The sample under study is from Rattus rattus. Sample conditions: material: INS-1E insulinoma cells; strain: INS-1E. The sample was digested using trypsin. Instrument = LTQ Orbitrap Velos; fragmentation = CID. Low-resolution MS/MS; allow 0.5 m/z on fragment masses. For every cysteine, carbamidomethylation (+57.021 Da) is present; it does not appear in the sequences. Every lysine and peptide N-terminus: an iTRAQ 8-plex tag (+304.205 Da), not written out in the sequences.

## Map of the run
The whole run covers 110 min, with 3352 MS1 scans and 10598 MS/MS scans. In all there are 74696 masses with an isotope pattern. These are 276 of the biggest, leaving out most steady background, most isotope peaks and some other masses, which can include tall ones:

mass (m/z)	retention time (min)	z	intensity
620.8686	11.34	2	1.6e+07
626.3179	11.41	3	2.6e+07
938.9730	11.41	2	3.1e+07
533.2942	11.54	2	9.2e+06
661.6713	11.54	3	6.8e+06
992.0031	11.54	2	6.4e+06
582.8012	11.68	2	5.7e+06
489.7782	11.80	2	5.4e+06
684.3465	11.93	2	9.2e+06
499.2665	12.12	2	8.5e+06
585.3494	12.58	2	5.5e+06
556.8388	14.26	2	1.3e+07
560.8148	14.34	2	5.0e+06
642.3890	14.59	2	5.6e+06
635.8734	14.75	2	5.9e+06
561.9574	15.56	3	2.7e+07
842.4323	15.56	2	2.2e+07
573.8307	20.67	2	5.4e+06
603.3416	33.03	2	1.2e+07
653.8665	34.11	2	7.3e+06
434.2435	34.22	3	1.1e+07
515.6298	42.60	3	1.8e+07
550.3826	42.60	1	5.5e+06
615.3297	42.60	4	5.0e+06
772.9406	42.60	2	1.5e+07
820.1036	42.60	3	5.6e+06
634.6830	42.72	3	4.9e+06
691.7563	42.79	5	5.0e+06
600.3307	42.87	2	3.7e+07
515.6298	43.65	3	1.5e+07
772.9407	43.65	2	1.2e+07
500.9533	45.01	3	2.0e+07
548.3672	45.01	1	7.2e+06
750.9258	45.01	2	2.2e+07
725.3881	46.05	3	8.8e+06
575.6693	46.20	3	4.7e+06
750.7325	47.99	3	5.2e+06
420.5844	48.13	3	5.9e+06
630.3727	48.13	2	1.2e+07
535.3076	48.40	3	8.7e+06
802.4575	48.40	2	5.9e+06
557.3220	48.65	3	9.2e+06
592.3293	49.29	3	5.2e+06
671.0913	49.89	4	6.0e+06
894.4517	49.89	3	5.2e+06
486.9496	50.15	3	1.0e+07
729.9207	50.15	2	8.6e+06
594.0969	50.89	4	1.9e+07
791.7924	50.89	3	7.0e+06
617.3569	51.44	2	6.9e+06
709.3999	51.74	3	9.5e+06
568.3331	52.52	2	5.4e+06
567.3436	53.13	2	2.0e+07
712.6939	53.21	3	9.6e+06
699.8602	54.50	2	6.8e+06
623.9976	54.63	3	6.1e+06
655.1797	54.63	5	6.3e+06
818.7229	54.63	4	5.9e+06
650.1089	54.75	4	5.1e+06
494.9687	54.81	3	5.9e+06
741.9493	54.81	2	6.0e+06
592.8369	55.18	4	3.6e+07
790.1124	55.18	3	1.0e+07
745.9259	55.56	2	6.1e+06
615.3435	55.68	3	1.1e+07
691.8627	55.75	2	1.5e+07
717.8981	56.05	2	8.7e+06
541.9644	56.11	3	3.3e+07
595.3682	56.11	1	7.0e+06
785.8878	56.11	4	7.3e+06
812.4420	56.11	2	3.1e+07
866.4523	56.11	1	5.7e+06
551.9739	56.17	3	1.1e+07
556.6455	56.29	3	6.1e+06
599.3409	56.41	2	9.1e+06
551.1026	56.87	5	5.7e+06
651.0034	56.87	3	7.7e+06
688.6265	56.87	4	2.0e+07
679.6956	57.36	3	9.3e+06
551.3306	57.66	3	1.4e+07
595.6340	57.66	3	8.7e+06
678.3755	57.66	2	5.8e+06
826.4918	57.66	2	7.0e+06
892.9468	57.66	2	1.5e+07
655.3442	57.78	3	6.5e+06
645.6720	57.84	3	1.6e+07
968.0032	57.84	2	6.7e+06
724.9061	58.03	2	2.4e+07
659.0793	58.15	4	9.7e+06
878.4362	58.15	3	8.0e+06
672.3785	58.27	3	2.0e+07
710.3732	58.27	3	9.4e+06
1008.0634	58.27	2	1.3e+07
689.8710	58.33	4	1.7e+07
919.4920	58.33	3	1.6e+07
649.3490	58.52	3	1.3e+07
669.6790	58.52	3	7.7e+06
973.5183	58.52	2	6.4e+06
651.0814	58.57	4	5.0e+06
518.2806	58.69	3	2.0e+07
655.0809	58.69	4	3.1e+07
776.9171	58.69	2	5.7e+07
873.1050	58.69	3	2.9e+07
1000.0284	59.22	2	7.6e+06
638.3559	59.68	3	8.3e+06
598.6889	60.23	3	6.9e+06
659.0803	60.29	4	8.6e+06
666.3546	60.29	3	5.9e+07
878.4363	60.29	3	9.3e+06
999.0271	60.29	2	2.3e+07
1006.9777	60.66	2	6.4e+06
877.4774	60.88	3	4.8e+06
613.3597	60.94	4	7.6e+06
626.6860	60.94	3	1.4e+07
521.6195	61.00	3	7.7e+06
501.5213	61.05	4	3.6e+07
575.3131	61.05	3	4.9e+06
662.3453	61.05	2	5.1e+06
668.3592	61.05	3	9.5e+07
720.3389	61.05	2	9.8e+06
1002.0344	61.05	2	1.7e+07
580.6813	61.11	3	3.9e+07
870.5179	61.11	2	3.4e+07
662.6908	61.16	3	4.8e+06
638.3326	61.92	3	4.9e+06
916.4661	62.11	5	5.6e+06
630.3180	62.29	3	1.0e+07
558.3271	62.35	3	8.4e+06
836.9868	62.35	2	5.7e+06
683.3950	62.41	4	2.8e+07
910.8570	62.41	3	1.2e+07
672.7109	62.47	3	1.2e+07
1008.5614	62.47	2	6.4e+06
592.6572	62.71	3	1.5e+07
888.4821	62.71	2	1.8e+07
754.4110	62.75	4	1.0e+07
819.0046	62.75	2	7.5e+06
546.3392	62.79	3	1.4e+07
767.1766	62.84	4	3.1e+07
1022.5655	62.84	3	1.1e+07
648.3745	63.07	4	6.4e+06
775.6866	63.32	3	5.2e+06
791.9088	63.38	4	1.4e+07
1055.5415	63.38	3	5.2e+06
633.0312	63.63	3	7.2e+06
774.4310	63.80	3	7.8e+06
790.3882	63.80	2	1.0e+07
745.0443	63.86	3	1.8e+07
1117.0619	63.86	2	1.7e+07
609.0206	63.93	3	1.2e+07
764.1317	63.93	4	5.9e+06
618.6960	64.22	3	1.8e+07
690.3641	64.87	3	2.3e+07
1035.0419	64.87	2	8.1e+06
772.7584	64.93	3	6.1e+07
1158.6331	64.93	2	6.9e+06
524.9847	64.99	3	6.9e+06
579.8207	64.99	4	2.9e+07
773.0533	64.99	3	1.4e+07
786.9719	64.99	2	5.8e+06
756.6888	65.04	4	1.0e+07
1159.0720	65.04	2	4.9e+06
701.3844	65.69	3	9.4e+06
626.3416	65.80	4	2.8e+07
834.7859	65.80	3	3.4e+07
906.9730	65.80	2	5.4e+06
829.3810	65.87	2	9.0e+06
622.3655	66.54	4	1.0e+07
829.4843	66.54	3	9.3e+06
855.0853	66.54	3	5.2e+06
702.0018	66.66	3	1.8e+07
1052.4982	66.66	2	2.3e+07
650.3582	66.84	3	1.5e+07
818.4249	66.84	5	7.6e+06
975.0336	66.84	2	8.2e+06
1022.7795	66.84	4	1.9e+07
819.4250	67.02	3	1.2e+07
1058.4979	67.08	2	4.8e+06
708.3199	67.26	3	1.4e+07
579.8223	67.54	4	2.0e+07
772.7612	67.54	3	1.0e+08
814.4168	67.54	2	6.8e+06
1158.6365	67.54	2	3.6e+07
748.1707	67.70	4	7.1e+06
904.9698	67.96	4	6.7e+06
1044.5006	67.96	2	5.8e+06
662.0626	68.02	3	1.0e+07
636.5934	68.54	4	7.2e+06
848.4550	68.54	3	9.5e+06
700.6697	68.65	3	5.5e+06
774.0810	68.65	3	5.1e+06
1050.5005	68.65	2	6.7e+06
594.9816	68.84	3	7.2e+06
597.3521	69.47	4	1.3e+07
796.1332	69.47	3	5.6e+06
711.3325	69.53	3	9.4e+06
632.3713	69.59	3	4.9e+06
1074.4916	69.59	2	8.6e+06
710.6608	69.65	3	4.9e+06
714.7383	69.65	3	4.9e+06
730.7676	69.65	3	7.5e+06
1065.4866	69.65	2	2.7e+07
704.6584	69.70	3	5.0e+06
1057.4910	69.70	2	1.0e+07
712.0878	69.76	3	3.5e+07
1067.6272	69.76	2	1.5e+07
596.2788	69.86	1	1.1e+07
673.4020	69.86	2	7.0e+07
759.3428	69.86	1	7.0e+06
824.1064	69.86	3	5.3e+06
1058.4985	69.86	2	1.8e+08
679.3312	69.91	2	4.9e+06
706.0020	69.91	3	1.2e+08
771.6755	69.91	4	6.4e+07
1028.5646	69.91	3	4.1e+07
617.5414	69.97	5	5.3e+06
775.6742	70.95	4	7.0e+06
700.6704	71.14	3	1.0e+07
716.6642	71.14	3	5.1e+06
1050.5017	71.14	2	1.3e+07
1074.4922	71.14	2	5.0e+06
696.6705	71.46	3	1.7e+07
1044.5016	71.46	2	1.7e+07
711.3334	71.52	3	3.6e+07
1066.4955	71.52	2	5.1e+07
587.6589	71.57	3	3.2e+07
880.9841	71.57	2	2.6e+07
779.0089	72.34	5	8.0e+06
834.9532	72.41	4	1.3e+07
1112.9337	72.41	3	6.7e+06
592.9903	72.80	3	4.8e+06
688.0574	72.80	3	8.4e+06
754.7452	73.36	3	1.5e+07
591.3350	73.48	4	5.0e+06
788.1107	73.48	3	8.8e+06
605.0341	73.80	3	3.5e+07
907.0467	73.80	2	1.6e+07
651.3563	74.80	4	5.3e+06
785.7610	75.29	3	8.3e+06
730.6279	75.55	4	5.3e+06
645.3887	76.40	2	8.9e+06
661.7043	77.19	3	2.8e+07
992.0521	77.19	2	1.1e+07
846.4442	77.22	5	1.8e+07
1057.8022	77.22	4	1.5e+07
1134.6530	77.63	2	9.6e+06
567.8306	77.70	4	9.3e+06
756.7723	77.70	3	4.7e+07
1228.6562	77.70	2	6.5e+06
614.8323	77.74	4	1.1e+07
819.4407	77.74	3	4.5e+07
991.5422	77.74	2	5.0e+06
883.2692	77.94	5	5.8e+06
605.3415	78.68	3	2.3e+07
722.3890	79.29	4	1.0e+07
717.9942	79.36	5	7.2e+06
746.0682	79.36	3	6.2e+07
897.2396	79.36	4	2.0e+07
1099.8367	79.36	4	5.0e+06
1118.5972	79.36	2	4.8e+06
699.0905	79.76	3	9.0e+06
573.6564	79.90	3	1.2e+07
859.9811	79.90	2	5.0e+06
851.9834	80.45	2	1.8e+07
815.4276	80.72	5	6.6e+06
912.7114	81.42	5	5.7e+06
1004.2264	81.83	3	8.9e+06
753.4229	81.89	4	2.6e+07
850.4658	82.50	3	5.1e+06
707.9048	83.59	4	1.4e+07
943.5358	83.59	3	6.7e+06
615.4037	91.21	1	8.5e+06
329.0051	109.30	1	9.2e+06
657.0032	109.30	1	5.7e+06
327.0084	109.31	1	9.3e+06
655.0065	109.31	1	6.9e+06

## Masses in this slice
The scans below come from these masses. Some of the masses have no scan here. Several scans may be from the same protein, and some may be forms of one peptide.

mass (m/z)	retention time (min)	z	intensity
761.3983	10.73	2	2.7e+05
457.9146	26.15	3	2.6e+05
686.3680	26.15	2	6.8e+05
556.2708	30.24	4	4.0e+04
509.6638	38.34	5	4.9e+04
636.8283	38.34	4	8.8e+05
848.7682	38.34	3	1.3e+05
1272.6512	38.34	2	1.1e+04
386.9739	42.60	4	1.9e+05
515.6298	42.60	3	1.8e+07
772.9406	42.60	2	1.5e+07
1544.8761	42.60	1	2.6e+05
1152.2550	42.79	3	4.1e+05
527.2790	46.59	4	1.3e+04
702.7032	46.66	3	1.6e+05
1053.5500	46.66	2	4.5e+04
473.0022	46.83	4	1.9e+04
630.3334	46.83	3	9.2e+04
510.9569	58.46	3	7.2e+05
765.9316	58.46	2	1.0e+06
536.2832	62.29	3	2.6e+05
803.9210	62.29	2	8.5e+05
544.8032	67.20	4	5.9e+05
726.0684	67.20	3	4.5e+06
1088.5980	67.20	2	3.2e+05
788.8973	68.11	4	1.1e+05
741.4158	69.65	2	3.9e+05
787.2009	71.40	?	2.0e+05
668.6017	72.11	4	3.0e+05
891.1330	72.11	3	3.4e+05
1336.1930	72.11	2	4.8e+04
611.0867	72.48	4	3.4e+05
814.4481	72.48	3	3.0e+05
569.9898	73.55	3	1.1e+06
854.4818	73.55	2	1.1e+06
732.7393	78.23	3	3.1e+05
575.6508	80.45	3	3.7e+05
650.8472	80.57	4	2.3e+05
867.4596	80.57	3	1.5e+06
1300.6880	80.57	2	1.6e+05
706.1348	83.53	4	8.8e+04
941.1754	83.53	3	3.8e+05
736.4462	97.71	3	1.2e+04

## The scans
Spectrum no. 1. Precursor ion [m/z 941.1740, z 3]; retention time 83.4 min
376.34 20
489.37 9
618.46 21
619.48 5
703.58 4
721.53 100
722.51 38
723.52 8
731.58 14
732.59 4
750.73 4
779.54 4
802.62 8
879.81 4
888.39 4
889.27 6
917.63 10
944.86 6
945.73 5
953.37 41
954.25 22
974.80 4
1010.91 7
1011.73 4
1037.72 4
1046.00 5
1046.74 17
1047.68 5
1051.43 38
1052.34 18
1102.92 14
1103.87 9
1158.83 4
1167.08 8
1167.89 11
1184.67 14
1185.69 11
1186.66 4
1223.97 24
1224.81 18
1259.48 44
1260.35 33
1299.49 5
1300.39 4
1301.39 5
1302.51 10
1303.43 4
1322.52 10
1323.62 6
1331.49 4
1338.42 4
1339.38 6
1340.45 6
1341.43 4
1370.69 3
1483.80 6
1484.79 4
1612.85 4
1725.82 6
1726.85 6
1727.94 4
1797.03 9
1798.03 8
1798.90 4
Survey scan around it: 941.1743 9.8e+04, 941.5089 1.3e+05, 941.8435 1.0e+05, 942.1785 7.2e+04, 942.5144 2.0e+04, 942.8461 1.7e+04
Sequence: ALEIADFSGNPLSRLPDGFTQLR, probability 99%
Ions assigned: y6 (721.53) | y13(2+) (750.73) | y17(2+) (953.37) | y19(2+) (1046.00) | y20(2+) (1102.92) | y21(2+) (1167.08) | y22(2+) (1223.97) | b1 (376.34) | b2 (489.37) | b3 (618.46) | b4 (731.58) | b5 (802.62) | b6 (917.63) | b17(2+) (1051.43) | y10-H2O (1184.67) | b3 iso1 (619.48) | y6 iso1 (722.51) | b4 iso1 (732.59)

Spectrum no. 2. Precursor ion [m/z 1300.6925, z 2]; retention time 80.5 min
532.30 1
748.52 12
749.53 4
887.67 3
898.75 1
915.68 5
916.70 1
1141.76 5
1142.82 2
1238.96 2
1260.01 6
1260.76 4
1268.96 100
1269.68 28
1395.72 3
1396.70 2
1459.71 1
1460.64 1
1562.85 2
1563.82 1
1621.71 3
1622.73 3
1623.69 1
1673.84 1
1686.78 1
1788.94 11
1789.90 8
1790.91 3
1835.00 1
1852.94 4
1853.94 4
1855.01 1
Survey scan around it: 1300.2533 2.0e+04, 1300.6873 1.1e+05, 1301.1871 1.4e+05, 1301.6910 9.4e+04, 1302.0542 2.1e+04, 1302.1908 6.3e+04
Sequence: IRELVPESQAYM[Oxidation]DLLAFER, probability 60%
Ions assigned: y6 (748.52) | b5 (915.68) | b7 (1141.76) | b13 (1852.94) | b13-H2O (1835.00) | a5 (887.67) | a11 (1562.85) | y6 iso1 (749.53) | b5 iso1 (916.70) | b7 iso1 (1142.82) | b13 iso1 (1853.94)

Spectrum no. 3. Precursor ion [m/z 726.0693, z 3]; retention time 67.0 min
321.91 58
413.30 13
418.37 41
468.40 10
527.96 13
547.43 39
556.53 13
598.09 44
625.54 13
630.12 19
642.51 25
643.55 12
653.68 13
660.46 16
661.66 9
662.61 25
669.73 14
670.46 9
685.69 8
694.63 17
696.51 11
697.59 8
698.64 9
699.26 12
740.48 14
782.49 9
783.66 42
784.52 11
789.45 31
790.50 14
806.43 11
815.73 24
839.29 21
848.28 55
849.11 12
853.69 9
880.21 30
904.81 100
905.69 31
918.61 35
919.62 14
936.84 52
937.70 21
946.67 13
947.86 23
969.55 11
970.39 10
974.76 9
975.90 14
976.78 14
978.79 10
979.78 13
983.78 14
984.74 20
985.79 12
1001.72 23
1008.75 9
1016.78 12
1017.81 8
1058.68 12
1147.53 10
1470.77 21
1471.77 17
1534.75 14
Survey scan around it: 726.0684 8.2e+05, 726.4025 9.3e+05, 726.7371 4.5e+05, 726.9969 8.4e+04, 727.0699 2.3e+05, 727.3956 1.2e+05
Sequence: IELEEM[Oxidation]GPSLDLVVRR, probability 99%
Ions assigned: y5 (642.51) | y5(2+) (321.91) | y9(2+) (527.96) | y10(2+) (556.53) | y11(2+) (630.12) | y12(2+) (694.63) | y15(2+) (880.21) | b1 (418.37) | b2 (547.43) | b3 (660.46) | b4 (789.45) | b5 (918.61) | b11 (1534.75) | b15(2+) (1001.72) | y3-NH3 (413.30) | y6-NH3 (740.48) | y14(2+) or b12-H2O(2+) (815.73) | y5 iso1 (643.55) | b4 iso1 (790.50) | b5 iso1 (919.62)

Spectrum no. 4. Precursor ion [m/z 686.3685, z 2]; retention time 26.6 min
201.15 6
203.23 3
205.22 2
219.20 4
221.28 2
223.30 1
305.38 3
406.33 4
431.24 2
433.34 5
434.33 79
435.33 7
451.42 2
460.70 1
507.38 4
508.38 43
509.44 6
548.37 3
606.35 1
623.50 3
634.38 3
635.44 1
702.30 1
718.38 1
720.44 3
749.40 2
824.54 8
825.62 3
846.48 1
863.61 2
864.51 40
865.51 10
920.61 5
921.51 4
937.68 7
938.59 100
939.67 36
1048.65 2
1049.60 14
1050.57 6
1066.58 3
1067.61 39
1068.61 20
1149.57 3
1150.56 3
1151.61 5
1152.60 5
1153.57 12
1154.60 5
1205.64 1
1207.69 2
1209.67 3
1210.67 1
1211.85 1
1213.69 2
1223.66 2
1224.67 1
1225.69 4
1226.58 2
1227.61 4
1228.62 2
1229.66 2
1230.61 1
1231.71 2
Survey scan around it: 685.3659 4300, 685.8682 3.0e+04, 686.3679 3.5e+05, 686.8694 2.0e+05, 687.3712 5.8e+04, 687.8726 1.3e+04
Sequence: QNSDDGK, probability 70%
Ions assigned: y1 (451.42) | y2 (508.38) | y3 (623.50) | b3 (634.38) | b5 (864.51) | y1-NH3 (434.33) | y4-H2O (720.44) | y1-NH3 iso1 (435.33) | y2 iso1 (509.44) | b3 iso1 (635.44) | b5 iso1 (865.51)

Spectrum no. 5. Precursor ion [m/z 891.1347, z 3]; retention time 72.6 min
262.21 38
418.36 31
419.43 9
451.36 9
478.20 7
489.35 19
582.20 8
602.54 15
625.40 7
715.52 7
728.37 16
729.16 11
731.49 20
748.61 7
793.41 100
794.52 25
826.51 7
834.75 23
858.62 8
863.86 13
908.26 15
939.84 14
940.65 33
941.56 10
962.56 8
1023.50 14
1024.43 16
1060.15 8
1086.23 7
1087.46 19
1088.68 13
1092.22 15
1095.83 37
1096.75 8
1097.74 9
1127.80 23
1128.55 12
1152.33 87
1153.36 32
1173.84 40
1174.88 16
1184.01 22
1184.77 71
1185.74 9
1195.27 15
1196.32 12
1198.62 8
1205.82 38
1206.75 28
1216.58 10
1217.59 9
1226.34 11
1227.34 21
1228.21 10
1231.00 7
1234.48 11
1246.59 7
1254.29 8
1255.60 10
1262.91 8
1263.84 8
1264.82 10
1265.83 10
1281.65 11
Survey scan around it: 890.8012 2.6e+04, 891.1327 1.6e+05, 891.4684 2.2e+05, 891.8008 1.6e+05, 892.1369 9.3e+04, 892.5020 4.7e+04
Sequence: LALEKYEEM[Oxidation]FPAFTDSR, probability 99%
Ions assigned: y2 (262.21) | y4 (478.20) | y5 (625.40) | y7 (793.41) | y9 (1087.46) | y10 (1216.58) | y15(2+) (1092.22) | y16(2+) (1127.80) | b1 (418.36) | b2 (489.35) | b3 (602.54) | b4 (731.49) | b12(2+) (1024.43) | b13(2+) (1097.74) | b15(2+) (1205.82) | y10-H2O (1198.62) | y15(3+) or b7(2+) (728.37) | b1 iso1 (419.43) | y7 iso1 (794.52) | y10 iso1 (1217.59)

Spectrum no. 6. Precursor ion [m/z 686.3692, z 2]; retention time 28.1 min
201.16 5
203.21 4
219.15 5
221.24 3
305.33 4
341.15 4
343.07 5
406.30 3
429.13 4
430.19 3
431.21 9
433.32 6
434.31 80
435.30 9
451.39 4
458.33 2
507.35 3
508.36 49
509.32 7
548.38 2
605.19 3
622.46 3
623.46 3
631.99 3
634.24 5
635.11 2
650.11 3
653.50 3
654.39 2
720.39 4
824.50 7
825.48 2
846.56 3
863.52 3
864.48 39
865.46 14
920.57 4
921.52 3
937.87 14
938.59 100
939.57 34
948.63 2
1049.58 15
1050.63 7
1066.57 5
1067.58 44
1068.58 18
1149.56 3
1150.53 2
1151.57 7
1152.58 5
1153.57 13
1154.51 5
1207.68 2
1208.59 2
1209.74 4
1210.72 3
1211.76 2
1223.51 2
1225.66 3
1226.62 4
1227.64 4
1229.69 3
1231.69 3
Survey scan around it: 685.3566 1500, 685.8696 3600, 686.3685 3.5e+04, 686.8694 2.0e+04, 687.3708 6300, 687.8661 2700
Sequence: QNSDDGK, probability 80%
Ions assigned: y1 (451.39) | y2 (508.36) | y3 (623.46) | b5 (864.48) | y1-NH3 (434.31) | y4-H2O (720.39) | y1-NH3 iso1 (435.30) | y2 iso1 (509.32) | b5 iso1 (865.46)

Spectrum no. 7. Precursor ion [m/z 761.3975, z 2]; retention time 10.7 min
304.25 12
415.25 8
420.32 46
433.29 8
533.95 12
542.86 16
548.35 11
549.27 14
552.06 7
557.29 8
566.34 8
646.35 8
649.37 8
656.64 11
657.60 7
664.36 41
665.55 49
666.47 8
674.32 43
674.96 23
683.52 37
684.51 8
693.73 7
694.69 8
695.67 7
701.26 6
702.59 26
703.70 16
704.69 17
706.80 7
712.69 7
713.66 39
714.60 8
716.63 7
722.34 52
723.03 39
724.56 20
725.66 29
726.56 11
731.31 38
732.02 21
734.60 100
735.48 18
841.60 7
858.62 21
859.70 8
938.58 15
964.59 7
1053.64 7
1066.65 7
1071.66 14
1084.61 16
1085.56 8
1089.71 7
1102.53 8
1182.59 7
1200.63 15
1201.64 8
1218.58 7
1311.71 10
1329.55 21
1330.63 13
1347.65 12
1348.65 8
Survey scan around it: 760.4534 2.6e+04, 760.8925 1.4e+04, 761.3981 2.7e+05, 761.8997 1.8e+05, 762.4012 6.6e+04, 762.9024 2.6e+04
Sequence: DEDRLREER, probability 99%
Ions assigned: y2 (304.25) | y3 (433.29) | y5 (702.59) | y6 (858.62) | y8 (1102.53) | y8(2+) (552.06) | b1 (420.32) | b2 (549.27) | b3 (664.36) | b6 (1089.71) | b7 (1218.58) | b8 (1347.65) | b8(2+) (674.32) | y3-H2O (415.25) | y6-NH3 (841.60) | y8-H2O (1084.61) | b3-H2O (646.35) | b6-H2O (1071.66) | b7-H2O (1200.63) | y6 iso1 (859.70) | b8 iso1 (1348.65)

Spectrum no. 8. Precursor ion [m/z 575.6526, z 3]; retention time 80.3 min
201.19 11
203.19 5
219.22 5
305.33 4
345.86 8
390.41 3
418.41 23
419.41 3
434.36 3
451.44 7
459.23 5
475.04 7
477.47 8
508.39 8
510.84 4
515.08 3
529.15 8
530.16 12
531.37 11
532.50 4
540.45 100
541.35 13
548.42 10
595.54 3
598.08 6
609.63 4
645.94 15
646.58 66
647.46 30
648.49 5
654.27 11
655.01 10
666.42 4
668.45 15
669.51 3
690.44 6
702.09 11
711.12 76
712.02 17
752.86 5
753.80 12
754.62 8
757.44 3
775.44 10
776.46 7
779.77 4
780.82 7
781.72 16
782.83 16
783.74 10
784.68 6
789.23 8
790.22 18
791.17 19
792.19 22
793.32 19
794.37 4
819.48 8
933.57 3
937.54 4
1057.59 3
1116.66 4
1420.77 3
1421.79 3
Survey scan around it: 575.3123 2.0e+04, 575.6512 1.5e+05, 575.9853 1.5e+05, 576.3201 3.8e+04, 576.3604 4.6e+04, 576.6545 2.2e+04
Sequence: LSMASRMLINER, probability 80%
Ions assigned: y6 (775.44) | b8(2+) (598.08) | b10(2+) (711.12) | y6-H2O (757.44) | b6-NH3 (933.57) | a1 (390.41) | a2 (477.47) | b1 or y3 (418.41) | y11(2+) or b9(2+) (654.27)

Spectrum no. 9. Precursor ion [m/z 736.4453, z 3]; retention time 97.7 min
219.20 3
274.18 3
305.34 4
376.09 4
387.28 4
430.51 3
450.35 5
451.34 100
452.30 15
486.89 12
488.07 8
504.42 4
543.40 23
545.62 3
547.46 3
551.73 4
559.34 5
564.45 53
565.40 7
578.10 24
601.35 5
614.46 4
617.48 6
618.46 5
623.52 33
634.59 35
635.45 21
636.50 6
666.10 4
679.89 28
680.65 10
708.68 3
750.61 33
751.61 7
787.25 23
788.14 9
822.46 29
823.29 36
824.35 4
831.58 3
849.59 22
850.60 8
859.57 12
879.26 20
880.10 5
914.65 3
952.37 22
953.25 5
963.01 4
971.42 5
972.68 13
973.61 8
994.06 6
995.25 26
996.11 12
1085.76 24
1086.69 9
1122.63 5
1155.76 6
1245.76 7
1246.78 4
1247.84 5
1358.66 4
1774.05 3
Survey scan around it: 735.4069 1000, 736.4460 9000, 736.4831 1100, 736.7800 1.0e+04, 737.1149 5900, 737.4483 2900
Sequence: AQIIELLCIVDALK, probability 99%
Ions assigned: y1 (451.34) | y2 (564.45) | y3 (635.45) | y4 (750.61) | y5 (849.59) | y7 (1122.63) | b2 (504.42) | b5 (859.57) | b6 (972.68) | b6(2+) (486.89) | b7 (1085.76) | b7(2+) (543.40) | b8 (1245.76) | b8(2+) (623.52) | b9(2+) (679.89) | b12(2+) (822.46) | b13(2+) (879.26) | y2-NH3 (547.46) | y9-H2O(2+) (666.10) | b8-H2O(2+) (614.46) | b11(2+) or y11-H2O(2+) (787.25) | y1 iso1 (452.30) | y2 iso1 (565.40) | y3 iso1 (636.50) | y4 iso1 (751.61) | y5 iso1 (850.60) | b6 iso1 (973.61) | b7 iso1 (1086.69) | b8 iso1 (1246.78)

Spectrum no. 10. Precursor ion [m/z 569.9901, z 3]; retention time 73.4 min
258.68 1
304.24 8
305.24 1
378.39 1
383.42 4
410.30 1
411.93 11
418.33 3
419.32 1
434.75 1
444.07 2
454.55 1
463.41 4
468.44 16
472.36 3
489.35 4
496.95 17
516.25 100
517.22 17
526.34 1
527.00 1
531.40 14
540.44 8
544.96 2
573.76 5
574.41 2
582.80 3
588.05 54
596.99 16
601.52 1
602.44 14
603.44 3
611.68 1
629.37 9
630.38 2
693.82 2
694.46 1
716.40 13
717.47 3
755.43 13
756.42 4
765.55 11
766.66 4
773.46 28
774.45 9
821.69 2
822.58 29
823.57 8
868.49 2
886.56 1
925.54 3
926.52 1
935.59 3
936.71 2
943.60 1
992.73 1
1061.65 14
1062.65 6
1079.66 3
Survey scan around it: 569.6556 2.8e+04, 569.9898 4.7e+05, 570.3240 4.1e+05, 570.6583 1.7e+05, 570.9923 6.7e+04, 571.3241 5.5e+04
Sequence: LALYGLGSIPDER, probability 99%
Ions assigned: y2 (304.24) | y4 (516.25) | y5 (629.37) | y6 (716.40) | y7 (773.46) | y8(2+) (444.07) | b1 (418.33) | b2 (489.35) | b3 (602.44) | b4 (765.55) | b5 (822.58) | b5(2+) (411.93) | b6 (935.59) | b6(2+) (468.44) | b7(2+) (496.95) | b8 (1079.66) | b8(2+) (540.44) | b9(2+) (596.99) | y7-H2O (755.43) | y8-H2O (868.49) | y9-H2O (925.54) | y9-H2O(2+) (463.41) | b8-H2O (1061.65) | b8-H2O(2+) (531.40) | b9-H2O(2+) (588.05) | y4 iso1 (517.22) | b3 iso1 (603.44) | y5 iso1 (630.38) | y6 iso1 (717.47) | b4 iso1 (766.66) | y7 iso1 (774.45) | b5 iso1 (823.57) | y9-H2O iso1 (926.52) | b6 iso1 (936.71) | b8-H2O iso1 (1062.65)

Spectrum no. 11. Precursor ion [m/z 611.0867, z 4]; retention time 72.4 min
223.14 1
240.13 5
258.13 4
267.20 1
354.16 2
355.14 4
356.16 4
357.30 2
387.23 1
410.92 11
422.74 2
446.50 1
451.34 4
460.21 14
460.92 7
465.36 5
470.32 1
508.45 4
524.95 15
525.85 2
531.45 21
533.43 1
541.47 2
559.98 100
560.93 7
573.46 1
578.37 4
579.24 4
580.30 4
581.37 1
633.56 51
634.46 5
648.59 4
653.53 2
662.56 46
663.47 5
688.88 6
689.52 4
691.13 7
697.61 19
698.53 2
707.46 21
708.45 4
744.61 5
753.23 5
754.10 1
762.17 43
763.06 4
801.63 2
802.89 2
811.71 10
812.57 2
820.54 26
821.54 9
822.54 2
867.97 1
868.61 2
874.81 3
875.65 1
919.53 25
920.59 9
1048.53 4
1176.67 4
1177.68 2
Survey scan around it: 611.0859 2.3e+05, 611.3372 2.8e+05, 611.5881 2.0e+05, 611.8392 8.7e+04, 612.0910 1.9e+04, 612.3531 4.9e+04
Sequence: CLELVEQFGPDELRK, probability 99%
Ions assigned: y1 (451.34) | y6(2+) (531.45) | y7(2+) (559.98) | y8(2+) (633.56) | y9(2+) (697.61) | y10(2+) (762.17) | y11(2+) (811.71) | b1 (465.36) | b2 (578.37) | b3 (707.46) | b4 (820.54) | b4(2+) (410.92) | b5 (919.53) | b6 (1048.53) | b6(2+) (524.95) | b7 (1176.67) | b8(2+) (662.56) | b9(2+) (691.13) | b3-H2O (689.52) | b8-H2O(2+) (653.53) | b3 iso1 (708.45) | b4 iso1 (821.54) | b5 iso1 (920.59) | b7 iso1 (1177.68)

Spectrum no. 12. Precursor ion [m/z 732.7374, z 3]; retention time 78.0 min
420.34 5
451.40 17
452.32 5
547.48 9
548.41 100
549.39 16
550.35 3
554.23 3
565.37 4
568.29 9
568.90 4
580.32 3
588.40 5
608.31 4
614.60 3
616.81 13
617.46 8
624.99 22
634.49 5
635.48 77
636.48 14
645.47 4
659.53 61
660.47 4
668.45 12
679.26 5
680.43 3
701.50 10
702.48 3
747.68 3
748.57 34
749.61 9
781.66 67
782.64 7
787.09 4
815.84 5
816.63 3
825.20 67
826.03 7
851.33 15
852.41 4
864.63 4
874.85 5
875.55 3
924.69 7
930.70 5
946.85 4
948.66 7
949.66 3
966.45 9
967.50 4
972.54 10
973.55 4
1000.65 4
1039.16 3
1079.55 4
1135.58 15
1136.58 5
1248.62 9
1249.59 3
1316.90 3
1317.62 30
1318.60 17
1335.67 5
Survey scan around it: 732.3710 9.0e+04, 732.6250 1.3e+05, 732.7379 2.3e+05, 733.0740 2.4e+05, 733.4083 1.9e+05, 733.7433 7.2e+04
Sequence: M[Oxidation]IYEDYISILSPK, probability 99%
Ions assigned: y1 (451.40) | y2 (548.41) | y3 (635.48) | y4 (748.57) | y6 (948.66) | b2 (565.37) | b5 (972.54) | b6 (1135.58) | b6(2+) (568.29) | b7 (1248.62) | b7(2+) (624.99) | b8 (1335.67) | b8(2+) (668.45) | b10(2+) (781.66) | b11(2+) (825.20) | y3-H2O (617.46) | y6-H2O (930.70) | b2-H2O (547.48) | b8-H2O (1317.62) | b8-H2O(2+) (659.53) | y2 iso1 (549.39) | y3 iso1 (636.48) | y4 iso1 (749.61) | y6 iso1 (949.66) | b5 iso1 (973.55) | b6 iso1 (1136.58) | b7 iso1 (1249.59) | b8-H2O iso1 (1318.60)

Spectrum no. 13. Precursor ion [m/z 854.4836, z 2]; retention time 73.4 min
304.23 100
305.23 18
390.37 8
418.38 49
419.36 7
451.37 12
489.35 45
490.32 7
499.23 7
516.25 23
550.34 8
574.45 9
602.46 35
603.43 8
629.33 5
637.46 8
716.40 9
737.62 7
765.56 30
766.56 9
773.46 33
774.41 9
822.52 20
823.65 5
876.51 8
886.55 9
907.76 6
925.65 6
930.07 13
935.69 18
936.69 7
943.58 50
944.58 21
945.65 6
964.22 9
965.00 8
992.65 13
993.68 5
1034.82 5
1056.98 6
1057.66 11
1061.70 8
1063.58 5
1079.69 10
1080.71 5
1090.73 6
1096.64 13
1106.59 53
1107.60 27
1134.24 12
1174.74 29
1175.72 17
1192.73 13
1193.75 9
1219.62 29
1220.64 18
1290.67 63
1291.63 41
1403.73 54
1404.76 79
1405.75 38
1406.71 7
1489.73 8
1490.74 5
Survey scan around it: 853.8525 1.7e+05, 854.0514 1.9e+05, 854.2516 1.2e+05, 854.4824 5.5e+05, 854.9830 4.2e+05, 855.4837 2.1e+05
The same neutral mass as scan 10, at another charge and at about the same time. Recurring here: that scan's b5, b6, b8, y2, y4, y5, y6 and y7.
Sequence: LALYGLGSIPDER, probability 99%
Ions assigned: y2 (304.23) | y4 (516.25) | y5 (629.33) | y6 (716.40) | y7 (773.46) | y8 (886.55) | y9 (943.58) | y10 (1106.59) | y11 (1219.62) | y12 (1290.67) | b1 (418.38) | b2 (489.35) | b3 (602.46) | b4 (765.56) | b5 (822.52) | b6 (935.69) | b7 (992.65) | b8 (1079.69) | b9 (1192.73) | b11 (1404.76) | y4-NH3 (499.23) | y9-H2O (925.65) | b8-H2O (1061.70) | b9-H2O (1174.74) | a1 (390.37) | a3 (574.45) | a4 (737.62) | b2 iso1 (490.32) | b3 iso1 (603.43) | b4 iso1 (766.56) | y7 iso1 (774.41) | b5 iso1 (823.65) | b6 iso1 (936.69) | y9 iso1 (944.58) | b7 iso1 (993.68) | b8 iso1 (1080.71) | y10 iso1 (1107.60) | b9-H2O iso1 (1175.72) | b9 iso1 (1193.75) | y11 iso1 (1220.64) | y12 iso1 (1291.63) | b11 iso1 (1405.75)

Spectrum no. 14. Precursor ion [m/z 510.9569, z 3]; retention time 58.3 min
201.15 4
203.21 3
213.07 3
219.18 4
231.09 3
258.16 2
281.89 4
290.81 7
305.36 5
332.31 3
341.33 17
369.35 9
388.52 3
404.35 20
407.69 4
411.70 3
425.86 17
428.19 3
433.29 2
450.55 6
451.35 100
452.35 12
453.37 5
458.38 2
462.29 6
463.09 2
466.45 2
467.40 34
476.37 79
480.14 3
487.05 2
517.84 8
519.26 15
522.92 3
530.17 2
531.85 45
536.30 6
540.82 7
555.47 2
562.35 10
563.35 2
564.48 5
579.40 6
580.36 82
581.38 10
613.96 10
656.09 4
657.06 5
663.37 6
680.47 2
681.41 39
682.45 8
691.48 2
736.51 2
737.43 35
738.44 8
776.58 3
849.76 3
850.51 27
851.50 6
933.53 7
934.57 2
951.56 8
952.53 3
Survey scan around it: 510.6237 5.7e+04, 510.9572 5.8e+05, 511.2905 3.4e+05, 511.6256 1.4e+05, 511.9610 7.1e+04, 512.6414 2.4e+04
Sequence: VDW[Dioxidation]LTEK, probability 90%
Ions assigned: y1 (451.35) | y2 (580.36) | y3 (681.41) | y3(2+) (341.33) | y6(2+) (564.48) | b1 (404.35) | b2 (519.26) | b3 (737.43) | b3(2+) (369.35) | b4 (850.51) | b4(2+) (425.86) | b5 (951.56) | b5(2+) (476.37) | b6(2+) (540.82) | y2-H2O (562.35) | b5-H2O (933.53) | b5-H2O(2+) (467.40) | b6-H2O(2+) (531.85) | y1 iso1 (452.35) | y2 iso1 (581.38) | y3 iso1 (682.45) | b3 iso1 (738.44) | b4 iso1 (851.50) | b5-H2O iso1 (934.57) | b5 iso1 (952.53)

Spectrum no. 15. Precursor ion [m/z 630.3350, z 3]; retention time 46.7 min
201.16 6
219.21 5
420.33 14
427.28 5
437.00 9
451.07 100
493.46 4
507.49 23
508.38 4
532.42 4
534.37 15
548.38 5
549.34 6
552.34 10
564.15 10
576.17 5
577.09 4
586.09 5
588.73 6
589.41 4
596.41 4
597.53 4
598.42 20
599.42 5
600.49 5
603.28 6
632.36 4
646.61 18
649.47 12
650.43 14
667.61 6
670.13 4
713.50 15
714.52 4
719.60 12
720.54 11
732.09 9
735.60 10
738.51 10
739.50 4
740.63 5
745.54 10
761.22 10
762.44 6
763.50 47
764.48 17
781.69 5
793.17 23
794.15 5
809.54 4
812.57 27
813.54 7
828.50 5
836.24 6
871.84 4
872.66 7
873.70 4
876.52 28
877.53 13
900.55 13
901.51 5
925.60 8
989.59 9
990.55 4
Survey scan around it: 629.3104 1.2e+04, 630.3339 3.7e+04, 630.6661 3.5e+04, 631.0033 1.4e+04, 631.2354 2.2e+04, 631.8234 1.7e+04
Sequence: DETIHIYDM[Oxidation]K, probability 99%
Ions assigned: y2 (598.42) | y3 (713.50) | y4 (876.52) | y5 (989.59) | y6(2+) (564.15) | y9(2+) (735.60) | b1 (420.33) | b2 (549.34) | b3 (650.43) | b4 (763.50) | b5 (900.55) | b5(2+) (451.07) | b6(2+) (507.49) | b8(2+) (646.61) | b3-H2O (632.36) | b4-H2O (745.54) | y2 iso1 (599.42) | y3 iso1 (714.52) | b4 iso1 (764.48) | y4 iso1 (877.53) | b5 iso1 (901.51) | y5 iso1 (990.55)

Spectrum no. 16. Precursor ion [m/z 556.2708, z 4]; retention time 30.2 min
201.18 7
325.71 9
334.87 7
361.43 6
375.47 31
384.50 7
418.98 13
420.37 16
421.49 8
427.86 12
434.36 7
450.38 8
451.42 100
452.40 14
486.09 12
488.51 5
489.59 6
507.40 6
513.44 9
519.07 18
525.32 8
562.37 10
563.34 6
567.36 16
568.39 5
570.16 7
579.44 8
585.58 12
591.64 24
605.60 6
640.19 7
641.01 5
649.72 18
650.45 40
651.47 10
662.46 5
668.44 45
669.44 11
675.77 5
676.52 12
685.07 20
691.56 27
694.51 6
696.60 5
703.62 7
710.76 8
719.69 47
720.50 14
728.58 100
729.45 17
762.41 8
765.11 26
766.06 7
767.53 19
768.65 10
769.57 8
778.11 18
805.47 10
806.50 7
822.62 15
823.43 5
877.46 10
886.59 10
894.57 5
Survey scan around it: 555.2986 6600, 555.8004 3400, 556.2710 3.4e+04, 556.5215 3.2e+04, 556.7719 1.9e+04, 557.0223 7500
Sequence: DFTVSAM[Oxidation]HGDM[Oxidation]DQK, probability 99%
Ions assigned: y1 (451.42) | y2 (579.44) | y3 (694.51) | y6(2+) (507.40) | y8(2+) (649.72) | y9(2+) (685.07) | y10(2+) (728.58) | y11(2+) (778.11) | b1 (420.37) | b2 (567.36) | b3 (668.44) | b4 (767.53) | b8(2+) (605.60) | b10(2+) (691.56) | b11(2+) (765.11) | b12(2+) (822.62) | b13(2+) (886.59) | y1-NH3 (434.36) | b3-H2O (650.45) | b13-H2O(2+) (877.46) | y1 iso1 (452.40) | b2 iso1 (568.39) | b3-H2O iso1 (651.47) | b3 iso1 (669.44) | b4 iso1 (768.65)

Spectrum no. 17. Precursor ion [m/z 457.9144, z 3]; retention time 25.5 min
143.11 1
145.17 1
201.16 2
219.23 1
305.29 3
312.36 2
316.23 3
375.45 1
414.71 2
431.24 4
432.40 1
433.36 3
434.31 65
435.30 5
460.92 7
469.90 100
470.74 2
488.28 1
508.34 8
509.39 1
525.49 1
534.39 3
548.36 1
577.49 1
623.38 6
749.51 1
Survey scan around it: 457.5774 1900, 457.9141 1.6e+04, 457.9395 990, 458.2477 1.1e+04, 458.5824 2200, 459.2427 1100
Sequence: QNSDDGK, probability 45%
Ions assigned: y2 (508.34) | y3 (623.38) | y6(2+) (469.90) | y1-NH3 (434.31) | y1-NH3 iso1 (435.30) | y2 iso1 (509.39)

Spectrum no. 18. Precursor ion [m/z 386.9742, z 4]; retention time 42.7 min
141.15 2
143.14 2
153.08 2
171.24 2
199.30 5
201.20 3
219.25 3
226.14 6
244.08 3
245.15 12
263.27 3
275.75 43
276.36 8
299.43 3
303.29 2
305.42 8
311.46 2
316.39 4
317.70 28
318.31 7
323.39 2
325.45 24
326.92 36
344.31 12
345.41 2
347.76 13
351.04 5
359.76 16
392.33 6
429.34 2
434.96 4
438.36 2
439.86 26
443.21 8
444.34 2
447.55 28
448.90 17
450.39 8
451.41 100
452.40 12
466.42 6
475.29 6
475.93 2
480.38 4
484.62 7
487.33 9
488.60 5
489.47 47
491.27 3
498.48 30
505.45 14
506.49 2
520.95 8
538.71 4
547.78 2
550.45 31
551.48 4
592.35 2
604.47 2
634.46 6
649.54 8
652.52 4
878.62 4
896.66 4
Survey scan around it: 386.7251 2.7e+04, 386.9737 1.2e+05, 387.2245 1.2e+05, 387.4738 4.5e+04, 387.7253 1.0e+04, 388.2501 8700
Sequence: SLM[Oxidation]DEVVK, probability 99%
Ions assigned: y1 (451.41) | y2 (550.45) | y2(2+) (275.75) | y3 (649.54) | y3(2+) (325.45) | y5(2+) (447.55) | y6(2+) (520.95) | b1 (392.33) | b2 (505.45) | b3 (652.52) | b3(2+) (326.92) | b5 (896.66) | b5(2+) (448.90) | b6(2+) (498.48) | b2-H2O (487.33) | b3-H2O (634.46) | b5-H2O(2+) (439.86) | b6-H2O(2+) (489.47) | y1 iso1 (452.40) | b2 iso1 (506.49) | y2 iso1 (551.48)

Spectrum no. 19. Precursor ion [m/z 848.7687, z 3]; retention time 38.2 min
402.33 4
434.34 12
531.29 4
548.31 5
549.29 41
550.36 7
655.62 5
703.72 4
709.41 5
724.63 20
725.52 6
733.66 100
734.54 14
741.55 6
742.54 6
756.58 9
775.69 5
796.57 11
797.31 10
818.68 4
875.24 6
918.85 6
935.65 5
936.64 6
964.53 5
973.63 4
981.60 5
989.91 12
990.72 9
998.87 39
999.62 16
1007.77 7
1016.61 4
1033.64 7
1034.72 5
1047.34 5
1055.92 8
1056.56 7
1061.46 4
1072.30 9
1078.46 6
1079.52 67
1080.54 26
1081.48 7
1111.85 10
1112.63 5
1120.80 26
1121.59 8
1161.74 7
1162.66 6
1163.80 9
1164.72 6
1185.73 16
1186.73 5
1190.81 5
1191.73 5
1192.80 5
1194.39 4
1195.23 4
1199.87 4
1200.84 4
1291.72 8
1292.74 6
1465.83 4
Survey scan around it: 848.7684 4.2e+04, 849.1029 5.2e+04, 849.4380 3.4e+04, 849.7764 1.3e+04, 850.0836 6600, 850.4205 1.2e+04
Sequence: EDCSPADKPYIEEARR, probability 99%
Ions assigned: y3 (402.33) | y7 (936.64) | y8 (1033.64) | y9 (1465.83) | y9(2+) (733.66) | y12(2+) (875.24) | y13(2+) (918.85) | y14(2+) (998.87) | y15(2+) (1055.92) | b1 (434.34) | b2 (549.29) | b3 (709.41) | b6 (964.53) | b7 (1079.52) | b8(2+) (756.58) | b12(2+) (1007.77) | b13(2+) (1072.30) | b15(2+) (1185.73) | y9-H2O(2+) (724.63) | b7-H2O (1061.46) | y14-H2O(2+) or y14-NH3(2+) (989.91) | b2 iso1 (550.36) | y8 iso1 (1034.72) | b7 iso1 (1080.54)

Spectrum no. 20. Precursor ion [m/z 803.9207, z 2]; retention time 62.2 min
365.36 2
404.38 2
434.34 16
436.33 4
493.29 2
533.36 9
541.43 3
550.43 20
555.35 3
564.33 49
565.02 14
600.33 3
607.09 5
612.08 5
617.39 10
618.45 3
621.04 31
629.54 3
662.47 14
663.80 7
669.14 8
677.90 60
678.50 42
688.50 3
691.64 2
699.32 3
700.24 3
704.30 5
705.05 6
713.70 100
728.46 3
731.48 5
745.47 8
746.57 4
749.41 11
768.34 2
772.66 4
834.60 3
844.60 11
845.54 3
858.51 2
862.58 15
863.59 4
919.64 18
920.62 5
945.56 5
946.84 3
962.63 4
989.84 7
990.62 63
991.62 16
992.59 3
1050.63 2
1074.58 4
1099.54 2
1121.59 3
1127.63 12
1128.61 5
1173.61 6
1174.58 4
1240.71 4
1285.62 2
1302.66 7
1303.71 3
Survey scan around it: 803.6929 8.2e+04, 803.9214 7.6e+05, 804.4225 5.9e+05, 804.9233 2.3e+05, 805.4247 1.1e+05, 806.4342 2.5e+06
Sequence: EVESIGAHLNAY, probability 99%
Ions assigned: y5 (617.39) | y6 (688.50) | y7 (745.47) | y8 (858.51) | y9 (945.56) | y10 (1074.58) | y11 (1173.61) | b1 (434.34) | b2 (533.36) | b3 (662.47) | b4 (749.41) | b5 (862.58) | b6 (919.64) | b7 (990.62) | b8 (1127.63) | b8(2+) (564.33) | b9 (1240.71) | b9(2+) (621.04) | b10(2+) (677.90) | b11(2+) (713.70) | y5-NH3 (600.33) | y7-NH3 (728.46) | b4-H2O (731.48) | b5-H2O (844.60) | b10-H2O(2+) (669.14) | a5 (834.60) | a7 (962.63) | y5 iso1 (618.45) | y7 iso1 (746.57) | b5 iso1 (863.59) | b6 iso1 (920.62) | b7 iso1 (991.62) | b8 iso1 (1128.61) | y11 iso1 (1174.58)

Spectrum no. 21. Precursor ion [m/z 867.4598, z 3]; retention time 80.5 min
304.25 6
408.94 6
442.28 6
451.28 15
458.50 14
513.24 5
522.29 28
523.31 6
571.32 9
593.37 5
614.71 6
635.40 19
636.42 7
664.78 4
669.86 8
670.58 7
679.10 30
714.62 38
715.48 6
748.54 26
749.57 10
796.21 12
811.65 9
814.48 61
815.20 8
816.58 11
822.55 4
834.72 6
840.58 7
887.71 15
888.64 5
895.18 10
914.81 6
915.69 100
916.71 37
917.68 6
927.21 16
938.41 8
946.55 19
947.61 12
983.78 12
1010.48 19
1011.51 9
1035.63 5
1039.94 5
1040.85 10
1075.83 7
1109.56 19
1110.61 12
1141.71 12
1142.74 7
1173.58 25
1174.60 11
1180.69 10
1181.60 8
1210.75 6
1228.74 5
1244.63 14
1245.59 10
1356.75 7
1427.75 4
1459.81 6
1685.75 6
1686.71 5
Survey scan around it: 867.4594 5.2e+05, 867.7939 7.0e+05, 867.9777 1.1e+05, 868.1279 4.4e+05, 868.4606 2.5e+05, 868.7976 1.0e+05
Sequence: IRELVPESQAYM[Oxidation]DLLAFER, probability 99%
Ions assigned: y2 (304.25) | y3 (451.28) | y4 (522.29) | y5 (635.40) | y6 (748.54) | y8 (1010.48) | y9 (1173.58) | y10 (1244.63) | y12 (1459.81) | y14 (1685.75) | b4 (816.58) | b4(2+) (408.94) | b5 (915.69) | b5(2+) (458.50) | b7 (1141.71) | b7(2+) (571.32) | b8 (1228.74) | b9 (1356.75) | b9(2+) (679.10) | b10 (1427.75) | b10(2+) (714.62) | b11(2+) (796.21) | b13(2+) (927.21) | b14(2+) (983.78) | b16(2+) (1075.83) | b8-H2O (1210.75) | b9-H2O(2+) (669.86) | a5 (887.71) | y4 iso1 (523.31) | y5 iso1 (636.42) | y6 iso1 (749.57) | b5 iso1 (916.71) | y8 iso1 (1011.51) | b7 iso1 (1142.74) | y9 iso1 (1174.60) | y10 iso1 (1245.59) | y14 iso1 (1686.71)

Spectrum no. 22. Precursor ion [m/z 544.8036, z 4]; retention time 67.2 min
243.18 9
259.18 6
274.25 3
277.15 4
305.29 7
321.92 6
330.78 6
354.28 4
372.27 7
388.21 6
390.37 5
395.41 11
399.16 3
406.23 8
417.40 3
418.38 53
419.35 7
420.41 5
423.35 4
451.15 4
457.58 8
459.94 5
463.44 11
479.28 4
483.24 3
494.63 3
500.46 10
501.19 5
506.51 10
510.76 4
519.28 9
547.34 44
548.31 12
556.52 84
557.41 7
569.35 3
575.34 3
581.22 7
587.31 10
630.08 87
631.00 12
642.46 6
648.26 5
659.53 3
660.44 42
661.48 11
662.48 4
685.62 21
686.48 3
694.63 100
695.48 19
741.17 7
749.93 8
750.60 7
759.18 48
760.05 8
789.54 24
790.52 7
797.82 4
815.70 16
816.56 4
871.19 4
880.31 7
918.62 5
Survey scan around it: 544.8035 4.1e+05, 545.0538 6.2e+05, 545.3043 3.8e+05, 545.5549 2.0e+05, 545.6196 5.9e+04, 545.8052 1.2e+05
The same neutral mass as scan 3, in a different charge state and at about the same time. Recurring here: scan 3's b1, b2, b3, b4, b5, y10(2+), y11(2+) and y12(2+).
Sequence: IELEEM[Oxidation]GPSLDLVVRR, probability 99%
Ions assigned: y8(2+) (479.28) | y10(2+) (556.52) | y11(2+) (630.08) | y12(2+) (694.63) | y12(3+) (463.44) | y13(2+) (759.18) | y13(3+) (506.51) | y15(3+) (587.31) | b1 (418.38) | b2 (547.34) | b3 (660.44) | b4 (789.54) | b4(2+) (395.41) | b5 (918.62) | y12-H2O(2+) (685.62) | a1 (390.37) | y14(2+) or b12-H2O(2+) (815.70) | b1 iso1 (419.35) | b2 iso1 (548.31) | b3 iso1 (661.48) | b4 iso1 (790.52)

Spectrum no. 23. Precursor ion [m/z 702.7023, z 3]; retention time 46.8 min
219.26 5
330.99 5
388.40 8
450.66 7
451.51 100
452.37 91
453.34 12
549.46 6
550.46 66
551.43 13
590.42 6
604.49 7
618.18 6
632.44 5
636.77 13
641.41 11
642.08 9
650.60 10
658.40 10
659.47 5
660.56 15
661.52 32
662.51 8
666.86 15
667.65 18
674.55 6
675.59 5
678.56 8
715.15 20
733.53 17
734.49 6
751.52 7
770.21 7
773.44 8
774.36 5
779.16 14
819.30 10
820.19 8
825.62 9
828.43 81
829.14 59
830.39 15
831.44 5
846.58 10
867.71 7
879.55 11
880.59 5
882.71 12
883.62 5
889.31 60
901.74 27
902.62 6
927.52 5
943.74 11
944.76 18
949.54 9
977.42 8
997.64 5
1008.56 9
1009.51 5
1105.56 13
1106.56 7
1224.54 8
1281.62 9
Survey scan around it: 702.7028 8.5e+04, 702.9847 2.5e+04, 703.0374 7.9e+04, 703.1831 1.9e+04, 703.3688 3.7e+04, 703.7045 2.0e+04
Sequence: M[Oxidation]PTTQETDGFQVK, probability 99%
Ions assigned: y1 (451.51) | y2 (550.46) | y3 (678.56) | y4 (825.62) | y5 (882.71) | y6 (997.64) | b2 (549.46) | b3 (650.60) | b4 (751.52) | b5 (879.55) | b6 (1008.56) | b8 (1224.54) | b9 (1281.62) | b9(2+) (641.41) | b10(2+) (715.15) | b11(2+) (779.16) | y3-H2O (660.56) | y3-NH3 (661.52) | b4-H2O (733.53) | b12(2+) or y12(2+) (828.43) | y2 iso1 (551.43) | y3-NH3 iso1 (662.51) | b4-H2O iso1 (734.49) | b5 iso1 (880.59) | y5 iso1 (883.62) | b6 iso1 (1009.51)

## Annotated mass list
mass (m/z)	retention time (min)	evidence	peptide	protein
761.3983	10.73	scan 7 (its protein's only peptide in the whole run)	DEDRLREER	Epn1 (rests on one peptide)
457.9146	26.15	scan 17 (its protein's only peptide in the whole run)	QNSDDGK (only a guess)	Lat, if the peptide is right (rests on one peptide)
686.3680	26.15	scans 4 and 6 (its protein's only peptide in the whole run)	QNSDDGK (uncertain)	Lat, if the peptide is right (rests on one peptide)
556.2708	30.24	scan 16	DFTVSAM[Oxidation]HGDM[Oxidation]DQK	Eif4a1
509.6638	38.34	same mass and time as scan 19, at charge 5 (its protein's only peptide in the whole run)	EDCSPADKPYIEEARR	Cmbl (rests on one peptide)
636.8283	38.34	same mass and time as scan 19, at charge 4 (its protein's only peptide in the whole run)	EDCSPADKPYIEEARR	Cmbl (rests on one peptide)
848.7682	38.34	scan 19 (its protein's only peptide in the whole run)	EDCSPADKPYIEEARR	Cmbl (rests on one peptide)
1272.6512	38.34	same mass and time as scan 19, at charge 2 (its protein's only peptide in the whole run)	EDCSPADKPYIEEARR	Cmbl (rests on one peptide)
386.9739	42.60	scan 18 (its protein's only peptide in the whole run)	SLM[Oxidation]DEVVK	Pgk1 (rests on one peptide)
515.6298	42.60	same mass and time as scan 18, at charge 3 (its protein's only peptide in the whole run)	SLM[Oxidation]DEVVK	Pgk1 (rests on one peptide)
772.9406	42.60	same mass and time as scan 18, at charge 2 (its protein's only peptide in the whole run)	SLM[Oxidation]DEVVK	Pgk1 (rests on one peptide)
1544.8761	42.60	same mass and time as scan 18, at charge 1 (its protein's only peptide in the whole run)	SLM[Oxidation]DEVVK	Pgk1 (rests on one peptide)
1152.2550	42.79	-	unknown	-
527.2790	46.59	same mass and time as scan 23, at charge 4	M[Oxidation]PTTQETDGFQVK	Smarcd2
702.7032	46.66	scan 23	M[Oxidation]PTTQETDGFQVK	Smarcd2
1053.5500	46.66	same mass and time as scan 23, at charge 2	M[Oxidation]PTTQETDGFQVK	Smarcd2
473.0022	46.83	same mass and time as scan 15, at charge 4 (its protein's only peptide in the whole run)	DETIHIYDM[Oxidation]K	Pak1ip1 (rests on one peptide)
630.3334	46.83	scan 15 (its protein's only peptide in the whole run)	DETIHIYDM[Oxidation]K	Pak1ip1 (rests on one peptide)
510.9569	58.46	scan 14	VDW[Dioxidation]LTEK	Eif4a1 (or a close relative)
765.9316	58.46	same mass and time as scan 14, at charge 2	VDW[Dioxidation]LTEK	Eif4a1 (or a close relative)
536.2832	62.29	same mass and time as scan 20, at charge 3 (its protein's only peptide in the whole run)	EVESIGAHLNAY	Uqcrc1 (rests on one peptide)
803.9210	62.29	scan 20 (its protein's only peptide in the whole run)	EVESIGAHLNAY	Uqcrc1 (rests on one peptide)
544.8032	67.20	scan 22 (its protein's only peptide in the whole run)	IELEEM[Oxidation]GPSLDLVVRR	Rpf2 (rests on one peptide)
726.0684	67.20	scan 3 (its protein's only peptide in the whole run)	IELEEM[Oxidation]GPSLDLVVRR	Rpf2 (rests on one peptide)
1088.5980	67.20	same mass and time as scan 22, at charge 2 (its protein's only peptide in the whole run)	IELEEM[Oxidation]GPSLDLVVRR	Rpf2 (rests on one peptide)
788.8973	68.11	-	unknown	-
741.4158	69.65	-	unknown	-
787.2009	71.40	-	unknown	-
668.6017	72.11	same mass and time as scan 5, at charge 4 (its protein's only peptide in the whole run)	LALEKYEEM[Oxidation]FPAFTDSR	Napb (rests on one peptide)
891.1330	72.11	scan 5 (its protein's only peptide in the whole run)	LALEKYEEM[Oxidation]FPAFTDSR	Napb (rests on one peptide)
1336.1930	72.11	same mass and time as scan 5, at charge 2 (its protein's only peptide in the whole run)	LALEKYEEM[Oxidation]FPAFTDSR	Napb (rests on one peptide)
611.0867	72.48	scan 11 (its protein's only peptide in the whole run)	CLELVEQFGPDELRK	Tbrg4 (rests on one peptide)
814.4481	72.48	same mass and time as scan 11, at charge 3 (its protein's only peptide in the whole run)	CLELVEQFGPDELRK	Tbrg4 (rests on one peptide)
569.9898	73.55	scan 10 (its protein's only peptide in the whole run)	LALYGLGSIPDER	Mre11 (rests on one peptide)
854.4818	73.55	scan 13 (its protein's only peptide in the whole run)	LALYGLGSIPDER	Mre11 (rests on one peptide)
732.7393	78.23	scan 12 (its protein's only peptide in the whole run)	M[Oxidation]IYEDYISILSPK	Rgs17 (rests on one peptide)
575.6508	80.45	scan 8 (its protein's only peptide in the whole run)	LSMASRMLINER (uncertain)	Slc24a3, if the peptide is right (rests on one peptide)
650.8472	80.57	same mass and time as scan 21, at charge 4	IRELVPESQAYM[Oxidation]DLLAFER	Smarcd2
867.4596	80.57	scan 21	IRELVPESQAYM[Oxidation]DLLAFER	Smarcd2
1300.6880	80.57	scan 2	IRELVPESQAYM[Oxidation]DLLAFER (uncertain)	Smarcd2, if the peptide is right
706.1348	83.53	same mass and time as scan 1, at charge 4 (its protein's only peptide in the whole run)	ALEIADFSGNPLSRLPDGFTQLR	Scrib (rests on one peptide)
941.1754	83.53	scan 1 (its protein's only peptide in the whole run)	ALEIADFSGNPLSRLPDGFTQLR	Scrib (rests on one peptide)
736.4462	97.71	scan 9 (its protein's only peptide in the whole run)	AQIIELLCIVDALK	Cd2ap (rests on one peptide)

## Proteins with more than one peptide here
- Scans 14 and 16: 2 peptides of RNA helicase (Eif4a1, F7F7A6, Rattus norvegicus). These scans cover residues 290-296 and 301-314 of its 411 residues. 1 of the peptides could also come from a close relative.
- Scans 21 and 23: 2 peptides of SWI/SNF-related matrix-associated actin-dependent regulator of chromatin subfamily D member 2 (Smarcd2, O54772, Rattus norvegicus). These scans cover residues 149-167 and 277-289 of its 531 residues. Scan 2 may belong here too.